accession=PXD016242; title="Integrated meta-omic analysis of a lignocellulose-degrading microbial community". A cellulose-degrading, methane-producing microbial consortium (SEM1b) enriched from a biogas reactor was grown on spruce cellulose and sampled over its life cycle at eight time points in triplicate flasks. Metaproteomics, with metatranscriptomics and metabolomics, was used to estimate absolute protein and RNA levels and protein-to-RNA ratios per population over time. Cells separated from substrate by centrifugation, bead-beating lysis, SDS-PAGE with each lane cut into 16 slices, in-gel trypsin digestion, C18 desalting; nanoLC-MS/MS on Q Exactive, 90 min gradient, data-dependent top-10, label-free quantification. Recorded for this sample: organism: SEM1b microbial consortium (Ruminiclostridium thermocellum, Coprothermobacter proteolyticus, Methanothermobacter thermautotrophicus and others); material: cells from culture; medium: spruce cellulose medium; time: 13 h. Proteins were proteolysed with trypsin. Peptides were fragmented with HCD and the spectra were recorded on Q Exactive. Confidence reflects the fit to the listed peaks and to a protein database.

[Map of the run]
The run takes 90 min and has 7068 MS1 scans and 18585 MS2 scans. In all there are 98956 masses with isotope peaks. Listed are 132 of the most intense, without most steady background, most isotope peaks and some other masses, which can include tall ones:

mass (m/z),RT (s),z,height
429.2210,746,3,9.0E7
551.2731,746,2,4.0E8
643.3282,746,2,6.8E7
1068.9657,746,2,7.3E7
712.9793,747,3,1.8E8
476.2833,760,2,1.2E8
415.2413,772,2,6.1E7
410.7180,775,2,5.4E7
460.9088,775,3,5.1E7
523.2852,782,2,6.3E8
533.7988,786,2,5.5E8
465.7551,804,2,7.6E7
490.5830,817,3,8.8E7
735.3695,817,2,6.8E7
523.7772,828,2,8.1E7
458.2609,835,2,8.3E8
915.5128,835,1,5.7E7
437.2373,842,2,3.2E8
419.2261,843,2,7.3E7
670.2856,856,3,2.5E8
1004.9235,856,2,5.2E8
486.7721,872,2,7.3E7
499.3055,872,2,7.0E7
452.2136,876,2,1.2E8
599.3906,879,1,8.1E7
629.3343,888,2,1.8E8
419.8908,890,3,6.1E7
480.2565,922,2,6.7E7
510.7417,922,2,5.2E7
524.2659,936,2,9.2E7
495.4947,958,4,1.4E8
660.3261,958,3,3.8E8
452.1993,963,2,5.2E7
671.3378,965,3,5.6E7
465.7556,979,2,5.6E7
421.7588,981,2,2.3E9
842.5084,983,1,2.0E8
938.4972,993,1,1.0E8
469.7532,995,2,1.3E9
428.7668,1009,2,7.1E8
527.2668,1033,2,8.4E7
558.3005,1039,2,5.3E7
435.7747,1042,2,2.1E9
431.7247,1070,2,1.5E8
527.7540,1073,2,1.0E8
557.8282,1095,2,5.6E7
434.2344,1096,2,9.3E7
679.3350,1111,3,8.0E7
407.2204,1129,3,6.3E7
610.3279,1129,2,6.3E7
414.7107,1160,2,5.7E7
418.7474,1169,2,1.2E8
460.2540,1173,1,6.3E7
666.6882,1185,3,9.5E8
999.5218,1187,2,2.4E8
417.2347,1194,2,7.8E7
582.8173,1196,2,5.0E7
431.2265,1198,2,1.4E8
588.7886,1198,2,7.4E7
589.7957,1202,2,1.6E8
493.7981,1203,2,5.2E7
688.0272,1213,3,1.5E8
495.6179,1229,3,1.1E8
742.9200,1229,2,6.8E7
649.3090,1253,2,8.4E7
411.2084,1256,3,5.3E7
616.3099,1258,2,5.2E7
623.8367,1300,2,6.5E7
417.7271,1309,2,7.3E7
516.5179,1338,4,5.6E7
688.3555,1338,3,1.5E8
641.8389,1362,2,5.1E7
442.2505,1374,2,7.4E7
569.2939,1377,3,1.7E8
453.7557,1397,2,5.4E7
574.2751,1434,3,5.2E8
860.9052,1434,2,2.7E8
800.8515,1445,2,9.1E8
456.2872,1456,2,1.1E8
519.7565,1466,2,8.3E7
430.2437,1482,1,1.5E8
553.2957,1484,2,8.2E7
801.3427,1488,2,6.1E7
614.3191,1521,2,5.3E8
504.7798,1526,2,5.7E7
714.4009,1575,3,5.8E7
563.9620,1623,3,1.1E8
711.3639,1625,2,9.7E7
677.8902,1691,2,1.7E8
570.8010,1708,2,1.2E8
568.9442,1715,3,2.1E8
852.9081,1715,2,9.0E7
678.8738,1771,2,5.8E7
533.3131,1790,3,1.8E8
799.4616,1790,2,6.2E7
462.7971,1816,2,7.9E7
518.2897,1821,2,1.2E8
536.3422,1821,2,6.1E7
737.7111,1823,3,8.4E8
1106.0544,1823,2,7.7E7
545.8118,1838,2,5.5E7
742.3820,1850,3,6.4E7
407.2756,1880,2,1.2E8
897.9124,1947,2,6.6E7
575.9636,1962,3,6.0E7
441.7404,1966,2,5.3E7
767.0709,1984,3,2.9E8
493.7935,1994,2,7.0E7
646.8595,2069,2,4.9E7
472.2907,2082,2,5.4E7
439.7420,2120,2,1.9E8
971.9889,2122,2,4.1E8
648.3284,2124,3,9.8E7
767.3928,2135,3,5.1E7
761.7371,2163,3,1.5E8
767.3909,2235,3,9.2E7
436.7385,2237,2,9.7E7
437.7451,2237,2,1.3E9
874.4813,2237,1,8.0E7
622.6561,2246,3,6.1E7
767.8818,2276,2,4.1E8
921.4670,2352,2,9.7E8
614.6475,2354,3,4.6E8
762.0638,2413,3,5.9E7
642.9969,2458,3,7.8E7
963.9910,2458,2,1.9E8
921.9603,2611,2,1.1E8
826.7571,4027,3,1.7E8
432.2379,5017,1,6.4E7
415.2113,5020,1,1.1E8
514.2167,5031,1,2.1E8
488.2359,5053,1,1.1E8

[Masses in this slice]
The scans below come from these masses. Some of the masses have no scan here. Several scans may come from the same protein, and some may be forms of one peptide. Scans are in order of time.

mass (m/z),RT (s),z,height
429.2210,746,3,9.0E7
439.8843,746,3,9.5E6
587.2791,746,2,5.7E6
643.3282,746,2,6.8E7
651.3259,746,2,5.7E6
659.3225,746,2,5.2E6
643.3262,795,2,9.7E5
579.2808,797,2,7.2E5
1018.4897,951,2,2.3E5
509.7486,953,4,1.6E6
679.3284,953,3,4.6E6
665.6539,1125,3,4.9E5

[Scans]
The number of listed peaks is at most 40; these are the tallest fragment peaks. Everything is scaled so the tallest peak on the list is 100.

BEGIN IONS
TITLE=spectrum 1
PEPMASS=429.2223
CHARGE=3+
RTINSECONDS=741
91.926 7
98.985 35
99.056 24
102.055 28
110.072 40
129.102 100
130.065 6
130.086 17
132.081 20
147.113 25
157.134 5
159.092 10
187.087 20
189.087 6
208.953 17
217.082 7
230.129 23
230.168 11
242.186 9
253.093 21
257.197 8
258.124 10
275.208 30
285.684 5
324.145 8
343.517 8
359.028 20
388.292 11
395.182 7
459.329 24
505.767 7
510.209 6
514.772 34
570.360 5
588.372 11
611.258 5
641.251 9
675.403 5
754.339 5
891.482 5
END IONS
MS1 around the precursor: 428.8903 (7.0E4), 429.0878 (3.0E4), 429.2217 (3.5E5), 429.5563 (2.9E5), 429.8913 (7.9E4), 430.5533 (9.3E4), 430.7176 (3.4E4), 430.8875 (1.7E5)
Putative peptide: AWHDTSEAIKK (99%)
Protein: Alkyl hydroperoxide reductase C (Cthe_1965, A3DGV4, Acetivibrio thermocellus)
Assignments: y1+ (147.113), y2+ (275.208), y3+ (388.292), y4+ (459.329), y4++ (230.168), y5+ (588.372), y6+ (675.403), y8+ (891.482), y9++ (514.772), y9+++ (343.517), b2+ (258.124), b3+ (395.182), b4+ (510.209), b5+ (611.258), y1-H2O+ (129.102), y1-NH3+ (130.086), y2-H2O+ (257.197), y5-H2O+ (570.360), y5-H2O++ (285.684), y9-H2O++ (505.767), b3-H2O++ (189.087), a2+ (230.129), internal-DT (217.082), internal-IK (242.186), internal-HD (253.093), internal-WH (324.145), Imm-E (102.055), Imm-H (110.072), Imm-W (159.092)

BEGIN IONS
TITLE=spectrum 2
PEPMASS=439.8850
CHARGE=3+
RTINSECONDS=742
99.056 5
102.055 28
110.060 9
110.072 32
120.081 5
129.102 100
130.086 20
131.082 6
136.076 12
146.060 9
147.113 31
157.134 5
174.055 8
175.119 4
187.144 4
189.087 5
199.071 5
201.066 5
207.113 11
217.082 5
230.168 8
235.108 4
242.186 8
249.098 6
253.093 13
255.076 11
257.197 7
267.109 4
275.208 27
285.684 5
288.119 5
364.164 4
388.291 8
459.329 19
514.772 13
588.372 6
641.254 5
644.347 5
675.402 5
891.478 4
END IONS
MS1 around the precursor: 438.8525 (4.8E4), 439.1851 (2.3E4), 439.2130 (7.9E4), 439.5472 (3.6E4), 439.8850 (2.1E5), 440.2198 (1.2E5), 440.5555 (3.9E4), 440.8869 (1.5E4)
Against scan 1, the neutral mass is about 31.99 Da heavier. The peaks in common include that scan's y2+, y3+, y4+, y4++, y5+, y6+, y8+ and y9++.
Putative peptide: AW(diox)HDTSEAIKK (90%)
Protein: Alkyl hydroperoxide reductase C (Cthe_1965, A3DGV4, Acetivibrio thermocellus)
Assignments: y1+ (147.113), y2+ (275.208), y3+ (388.291), y4+ (459.329), y4++ (230.168), y5+ (588.372), y6+ (675.402), y8+ (891.478), y9++ (514.772), y1-H2O+ (129.102), y1-NH3+ (130.086), y2-H2O+ (257.197), y5-H2O++ (285.684), internal-SEA (288.119), Imm-E (102.055), Imm-H (110.072)

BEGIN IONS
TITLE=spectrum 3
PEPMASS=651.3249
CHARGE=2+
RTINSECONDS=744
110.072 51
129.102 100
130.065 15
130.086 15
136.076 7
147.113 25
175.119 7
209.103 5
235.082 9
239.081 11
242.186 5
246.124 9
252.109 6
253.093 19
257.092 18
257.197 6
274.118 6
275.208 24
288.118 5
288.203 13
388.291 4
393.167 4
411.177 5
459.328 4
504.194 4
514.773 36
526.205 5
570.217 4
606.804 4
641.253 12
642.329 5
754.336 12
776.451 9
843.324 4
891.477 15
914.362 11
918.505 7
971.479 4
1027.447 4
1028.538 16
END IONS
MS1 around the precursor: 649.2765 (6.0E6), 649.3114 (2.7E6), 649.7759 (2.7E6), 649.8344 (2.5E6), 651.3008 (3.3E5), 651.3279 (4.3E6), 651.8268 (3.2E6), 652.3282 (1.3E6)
Relative to scan 1, this peptide measures about 15.99 Da heavier. The peaks in common include that scan's y1+, y2+, y3+, y4+, y8+ and y9++. Shifted by that mass: scan 1's b2+ to 274.118, b3+ to 411.177, b4+ to 526.205.
Putative peptide: AW(ox)HDTSEAIKK (75%)
Protein: Alkyl hydroperoxide reductase C (Cthe_1965, A3DGV4, Acetivibrio thermocellus), if the peptide is right
Assignments: y1+ (147.113), y2+ (275.208), y3+ (388.291), y4+ (459.328), y7+ (776.451), y8+ (891.477), y9+ (1028.538), y9++ (514.773), b2+ (274.118), b3+ (411.177), b4+ (526.205), b7+ (843.324), b8+ (914.362), b9+ (1027.447), y1-H2O+ (129.102), y1-NH3+ (130.086), y2-H2O+ (257.197), y10-H2O++ (606.804), b3-H2O+ (393.167), a2+ (246.124), prec-H2O++ (642.329), internal-IK (242.186), internal-HD (253.093), internal-SEA (288.118), Imm-H (110.072)

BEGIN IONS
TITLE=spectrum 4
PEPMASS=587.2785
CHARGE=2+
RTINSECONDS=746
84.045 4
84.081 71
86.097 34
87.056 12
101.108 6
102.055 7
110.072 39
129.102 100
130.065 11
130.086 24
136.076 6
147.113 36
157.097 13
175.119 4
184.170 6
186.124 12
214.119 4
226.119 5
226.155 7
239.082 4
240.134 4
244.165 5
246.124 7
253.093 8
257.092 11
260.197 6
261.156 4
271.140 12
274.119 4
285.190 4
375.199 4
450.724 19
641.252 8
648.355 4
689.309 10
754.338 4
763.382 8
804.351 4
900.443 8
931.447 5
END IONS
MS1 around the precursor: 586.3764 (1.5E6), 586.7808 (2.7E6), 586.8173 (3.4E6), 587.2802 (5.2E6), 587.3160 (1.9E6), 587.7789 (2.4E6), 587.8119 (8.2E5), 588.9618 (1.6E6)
Putative peptide: AW(ox)HDTSEAIK (75%)
Protein: Alkyl hydroperoxide reductase C (Cthe_1965, A3DGV4, Acetivibrio thermocellus), if the peptide is right
Assignments: y1+ (147.113), y2+ (260.197), y6+ (648.355), y7+ (763.382), y8+ (900.443), y8++ (450.724), b2+ (274.119), y1-H2O+ (129.102), y1-NH3+ (130.086), a2+ (246.124), Imm-E-H2O (84.045), Imm-K-NH3 (84.081), Imm-L/I (86.097), Imm-K (101.108), Imm-E (102.055), Imm-H (110.072)

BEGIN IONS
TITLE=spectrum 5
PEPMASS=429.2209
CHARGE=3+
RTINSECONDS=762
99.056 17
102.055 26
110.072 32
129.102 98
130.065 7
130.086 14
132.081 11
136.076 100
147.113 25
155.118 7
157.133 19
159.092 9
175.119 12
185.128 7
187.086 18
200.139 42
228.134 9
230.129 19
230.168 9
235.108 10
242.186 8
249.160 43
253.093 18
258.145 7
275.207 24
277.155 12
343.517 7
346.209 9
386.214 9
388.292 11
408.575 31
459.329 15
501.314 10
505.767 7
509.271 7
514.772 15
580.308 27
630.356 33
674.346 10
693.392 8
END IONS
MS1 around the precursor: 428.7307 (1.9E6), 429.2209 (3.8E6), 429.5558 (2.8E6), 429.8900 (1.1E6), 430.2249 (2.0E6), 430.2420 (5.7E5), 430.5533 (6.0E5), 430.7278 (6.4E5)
The same precursor as scan 1 and at about the same time. Recurring here: that scan's y1+, y2+, y3+, y4+, y4++, y9++ and y9+++.
Putative peptide: AWHDTSEAIKK (90%)
Protein: Alkyl hydroperoxide reductase C (Cthe_1965, A3DGV4, Acetivibrio thermocellus)
Assignments: y1+ (147.113), y2+ (275.207), y3+ (388.292), y4+ (459.329), y4++ (230.168), y9++ (514.772), y9+++ (343.517), y1-H2O+ (129.102), y1-NH3+ (130.086), y9-H2O++ (505.767), a2+ (230.129), Imm-E (102.055), Imm-H (110.072), Imm-W (159.092)

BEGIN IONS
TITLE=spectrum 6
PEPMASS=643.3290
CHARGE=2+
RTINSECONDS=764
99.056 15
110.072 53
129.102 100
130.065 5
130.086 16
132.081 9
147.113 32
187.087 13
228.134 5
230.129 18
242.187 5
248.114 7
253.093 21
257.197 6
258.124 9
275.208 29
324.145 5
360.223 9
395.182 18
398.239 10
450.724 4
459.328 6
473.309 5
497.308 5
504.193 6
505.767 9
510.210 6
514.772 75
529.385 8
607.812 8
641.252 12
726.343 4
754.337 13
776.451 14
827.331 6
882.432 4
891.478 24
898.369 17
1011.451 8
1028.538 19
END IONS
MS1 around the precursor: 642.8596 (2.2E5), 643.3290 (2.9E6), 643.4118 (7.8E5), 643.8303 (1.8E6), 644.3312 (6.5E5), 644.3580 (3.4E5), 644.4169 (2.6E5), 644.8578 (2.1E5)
Same neutral mass as scan 1, in a different charge state and at about the same time. The peaks in common include scan 1's b2+, b3+, b4+, y1+, y2+, y4+, y8+ and y9++.
Putative peptide: AWHDTSEAIKK (99%)
Protein: Alkyl hydroperoxide reductase C (Cthe_1965, A3DGV4, Acetivibrio thermocellus)
Assignments: y1+ (147.113), y2+ (275.208), y4+ (459.328), y7+ (776.451), y8+ (891.478), y9+ (1028.538), y9++ (514.772), y10++ (607.812), b2+ (258.124), b3+ (395.182), b4+ (510.210), b7+ (827.331), b8+ (898.369), b9+ (1011.451), y1-H2O+ (129.102), y1-NH3+ (130.086), y2-H2O+ (257.197), y9-H2O++ (505.767), a2+ (230.129), internal-IK (242.187), internal-HD (253.093), internal-WH (324.145), Imm-H (110.072)

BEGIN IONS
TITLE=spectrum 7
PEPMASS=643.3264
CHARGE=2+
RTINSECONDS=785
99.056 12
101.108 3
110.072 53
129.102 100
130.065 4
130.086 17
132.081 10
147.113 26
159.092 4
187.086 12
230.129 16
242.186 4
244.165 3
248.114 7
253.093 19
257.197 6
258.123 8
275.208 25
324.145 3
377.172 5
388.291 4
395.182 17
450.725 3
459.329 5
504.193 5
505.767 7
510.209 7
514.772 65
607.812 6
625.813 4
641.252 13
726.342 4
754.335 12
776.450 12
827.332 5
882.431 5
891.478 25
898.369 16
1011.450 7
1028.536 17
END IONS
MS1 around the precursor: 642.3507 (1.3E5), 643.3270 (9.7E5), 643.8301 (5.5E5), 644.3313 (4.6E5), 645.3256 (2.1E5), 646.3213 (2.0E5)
Same neutral mass as scan 5, in a different charge state and at about the same time. Recurring here: that scan's y1+, y2+, y3+, y4+ and y9++.
Putative peptide: AWHDTSEAIKK (90%)
Protein: Alkyl hydroperoxide reductase C (Cthe_1965, A3DGV4, Acetivibrio thermocellus)
Assignments: y1+ (147.113), y2+ (275.208), y3+ (388.291), y4+ (459.329), y7+ (776.450), y8+ (891.478), y9+ (1028.536), y9++ (514.772), y10++ (607.812), b2+ (258.123), b3+ (395.182), b4+ (510.209), b7+ (827.332), b8+ (898.369), b9+ (1011.450), y1-H2O+ (129.102), y1-NH3+ (130.086), y2-H2O+ (257.197), y9-H2O++ (505.767), b3-H2O+ (377.172), a2+ (230.129), internal-IK (242.186), internal-HD (253.093), internal-WH (324.145), Imm-K (101.108), Imm-H (110.072), Imm-W (159.092)

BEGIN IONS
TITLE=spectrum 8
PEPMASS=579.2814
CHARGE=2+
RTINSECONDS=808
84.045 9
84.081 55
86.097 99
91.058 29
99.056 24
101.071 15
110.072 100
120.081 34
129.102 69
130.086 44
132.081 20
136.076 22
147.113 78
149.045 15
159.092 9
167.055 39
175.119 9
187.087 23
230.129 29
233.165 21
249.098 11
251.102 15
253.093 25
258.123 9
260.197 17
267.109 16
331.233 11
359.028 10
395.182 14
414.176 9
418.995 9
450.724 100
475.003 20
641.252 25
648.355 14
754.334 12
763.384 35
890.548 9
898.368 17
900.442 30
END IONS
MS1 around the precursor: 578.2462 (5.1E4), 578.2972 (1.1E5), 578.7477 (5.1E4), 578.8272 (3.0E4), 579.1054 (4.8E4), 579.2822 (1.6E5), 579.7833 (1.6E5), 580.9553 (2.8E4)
Against scan 7, this peptide measures about 128.09 Da lighter. The peaks in common include scan 7's b2+, b3+, b8+ and y1+. Shifted by that mass: scan 7's y3+ to 260.197 (y2+ here), y4+ to 331.233 (y3+ here), y7+ to 648.355 (y6+ here), y8+ to 763.384 (y7+ here), y9+ to 900.442 (y8+ here).
Putative peptide: AWHDTSEAIK (99%)
Protein: Alkyl hydroperoxide reductase C (Cthe_1965, A3DGV4, Acetivibrio thermocellus)
Assignments: y1+ (147.113), y2+ (260.197), y3+ (331.233), y6+ (648.355), y7+ (763.384), y8+ (900.442), y8++ (450.724), b2+ (258.123), b3+ (395.182), b8+ (898.368), y1-H2O+ (129.102), y1-NH3+ (130.086), a2+ (230.129), internal-HD (253.093), Imm-E-H2O (84.045), Imm-K-NH3 (84.081), Imm-L/I (86.097), Imm-H (110.072), Imm-W (159.092)

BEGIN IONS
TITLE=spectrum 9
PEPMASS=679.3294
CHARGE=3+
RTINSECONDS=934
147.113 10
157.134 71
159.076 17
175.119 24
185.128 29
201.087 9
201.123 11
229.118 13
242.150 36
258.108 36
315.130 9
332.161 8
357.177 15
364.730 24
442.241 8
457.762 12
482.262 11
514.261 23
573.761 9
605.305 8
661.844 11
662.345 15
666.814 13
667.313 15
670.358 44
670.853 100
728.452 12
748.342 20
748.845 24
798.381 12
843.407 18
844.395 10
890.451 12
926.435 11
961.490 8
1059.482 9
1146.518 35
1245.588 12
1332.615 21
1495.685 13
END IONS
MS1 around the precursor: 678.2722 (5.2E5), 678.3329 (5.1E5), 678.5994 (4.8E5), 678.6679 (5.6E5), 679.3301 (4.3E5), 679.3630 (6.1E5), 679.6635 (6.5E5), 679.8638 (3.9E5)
Putative peptide: ALGAEVYSVSTDTHYTH(cam)K (70%)
Protein: Alkyl hydroperoxide reductase C (Cthe_1965, A3DGV4, Acetivibrio thermocellus), if the peptide is right
Assignments: y1+ (147.113), y3+ (442.241), y4+ (605.305), y6+ (843.407), y8+ (1059.482), y9+ (1146.518), y9++ (573.761), y10+ (1245.588), y11+ (1332.615), y11++ (666.814), y12+ (1495.685), y12++ (748.342), y16++ (926.435), b2+ (185.128), b3+ (242.150), b9+ (890.451), a2+ (157.134), internal-AE (201.087), internal-EV-CO (201.123), internal-EV (229.118), internal-GAE (258.108), internal-GAEV (357.177), y11++ isotope (667.313), y12++ isotope (748.845)

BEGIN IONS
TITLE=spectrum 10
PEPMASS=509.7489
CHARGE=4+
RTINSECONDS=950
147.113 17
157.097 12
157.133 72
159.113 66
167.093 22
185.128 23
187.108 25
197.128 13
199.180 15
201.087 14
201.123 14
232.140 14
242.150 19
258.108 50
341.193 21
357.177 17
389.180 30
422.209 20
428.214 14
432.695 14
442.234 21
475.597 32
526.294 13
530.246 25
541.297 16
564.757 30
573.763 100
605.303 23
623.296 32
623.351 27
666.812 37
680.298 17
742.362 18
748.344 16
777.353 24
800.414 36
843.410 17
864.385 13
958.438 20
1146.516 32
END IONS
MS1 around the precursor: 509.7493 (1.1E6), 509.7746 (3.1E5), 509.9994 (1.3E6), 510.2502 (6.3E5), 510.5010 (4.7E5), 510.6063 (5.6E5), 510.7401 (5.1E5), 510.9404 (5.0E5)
Putative peptide: ALGAEVYSVSTDTHYTH(cam)K (85%); else ALGAEVYSVSTDTHYTHK(cam) (5%)
Protein: Alkyl hydroperoxide reductase C (Cthe_1965, A3DGV4, Acetivibrio thermocellus)
Assignments (first sequence): y1+ (147.113), y2+ (341.193), y4+ (605.303), y5+ (742.362), y6+ (843.410), y6++ (422.209), y7+ (958.438), y8++ (530.246), y9+ (1146.516), y9++ (573.763), y10++ (623.296), y11++ (666.812), y12++ (748.344), b2+ (185.128), b3+ (242.150), b5+ (442.234), b6+ (541.297), y9-H2O++ (564.757), a2+ (157.133), internal-SV-CO (159.113), internal-SV (187.108), internal-AE (201.087), internal-GAE (258.108), internal-GAEV (357.177)

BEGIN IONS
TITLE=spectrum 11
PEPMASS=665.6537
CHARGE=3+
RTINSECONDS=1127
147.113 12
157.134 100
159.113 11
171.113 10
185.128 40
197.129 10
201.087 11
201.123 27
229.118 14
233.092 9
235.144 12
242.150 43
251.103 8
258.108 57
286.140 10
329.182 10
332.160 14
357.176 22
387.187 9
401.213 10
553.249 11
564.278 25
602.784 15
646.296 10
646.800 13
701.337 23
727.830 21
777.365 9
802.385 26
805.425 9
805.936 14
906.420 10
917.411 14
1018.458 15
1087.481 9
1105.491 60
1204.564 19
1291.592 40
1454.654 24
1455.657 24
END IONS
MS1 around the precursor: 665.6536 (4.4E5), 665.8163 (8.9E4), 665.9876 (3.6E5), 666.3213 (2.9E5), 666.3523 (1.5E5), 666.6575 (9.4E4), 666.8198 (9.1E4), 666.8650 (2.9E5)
Compared with scan 10, this peptide measures about 41.03 Da lighter. Shared peaks include scan 10's b2+, b3+ and y1+. Shifted by that mass: that scan's y4+ to 564.278, y5+ to 701.337, y6+ to 802.385, y7+ to 917.411, y9+ to 1105.491.
Putative peptide: ALGAEVYSVSTDTHYTH(ox)K (75%)
Protein: Alkyl hydroperoxide reductase C (Cthe_1965, A3DGV4, Acetivibrio thermocellus), if the peptide is right
Assignments: y1+ (147.113), y3+ (401.213), y4+ (564.278), y5+ (701.337), y6+ (802.385), y7+ (917.411), y8+ (1018.458), y9+ (1105.491), y9++ (553.249), y10+ (1204.564), y10++ (602.784), y11+ (1291.592), y11++ (646.296), y12+ (1454.654), y12++ (727.830), y13++ (777.365), b2+ (185.128), b3+ (242.150), y9-H2O+ (1087.481), a2+ (157.134), internal-LG (171.113), internal-AE (201.087), internal-EV-CO (201.123), internal-EV (229.118), internal-YS-H2O (233.092), internal-YS (251.103), internal-GAE (258.108), internal-GAEV (357.176), y11++ isotope (646.800), y12+ isotope (1455.657)

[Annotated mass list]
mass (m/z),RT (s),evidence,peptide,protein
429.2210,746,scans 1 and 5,AWHDTSEAIKK,Alkyl hydroperoxide reductase C (A3DGV4)
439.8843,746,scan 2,AW(diox)HDTSEAIKK,Alkyl hydroperoxide reductase C (A3DGV4)
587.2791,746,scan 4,AW(ox)HDTSEAIK (uncertain),"Alkyl hydroperoxide reductase C (A3DGV4), if the peptide is right"
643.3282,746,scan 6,AWHDTSEAIKK,Alkyl hydroperoxide reductase C (A3DGV4)
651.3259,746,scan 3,AW(ox)HDTSEAIKK (uncertain),"Alkyl hydroperoxide reductase C (A3DGV4), if the peptide is right"
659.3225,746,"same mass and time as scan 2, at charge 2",AW(diox)HDTSEAIKK,Alkyl hydroperoxide reductase C (A3DGV4)
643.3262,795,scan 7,AWHDTSEAIKK,Alkyl hydroperoxide reductase C (A3DGV4)
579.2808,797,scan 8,AWHDTSEAIK,Alkyl hydroperoxide reductase C (A3DGV4)
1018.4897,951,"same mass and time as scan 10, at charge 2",ALGAEVYSVSTDTHYTH(cam)K (site uncertain),Alkyl hydroperoxide reductase C (A3DGV4)
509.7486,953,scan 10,ALGAEVYSVSTDTHYTH(cam)K (site uncertain),Alkyl hydroperoxide reductase C (A3DGV4)
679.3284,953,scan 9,ALGAEVYSVSTDTHYTH(cam)K (uncertain),"Alkyl hydroperoxide reductase C (A3DGV4), if the peptide is right"
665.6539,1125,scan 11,ALGAEVYSVSTDTHYTH(ox)K (uncertain),"Alkyl hydroperoxide reductase C (A3DGV4), if the peptide is right"

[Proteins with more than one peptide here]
- Scans 1, 2, 5, 6, 7, 8 and 10: 3 peptides of Alkyl hydroperoxide reductase C (Cthe_1965, A3DGV4, Acetivibrio thermocellus). These scans cover residues 63-91 of its 187 residues. Scans 3, 4, 9 and 11 may belong here too.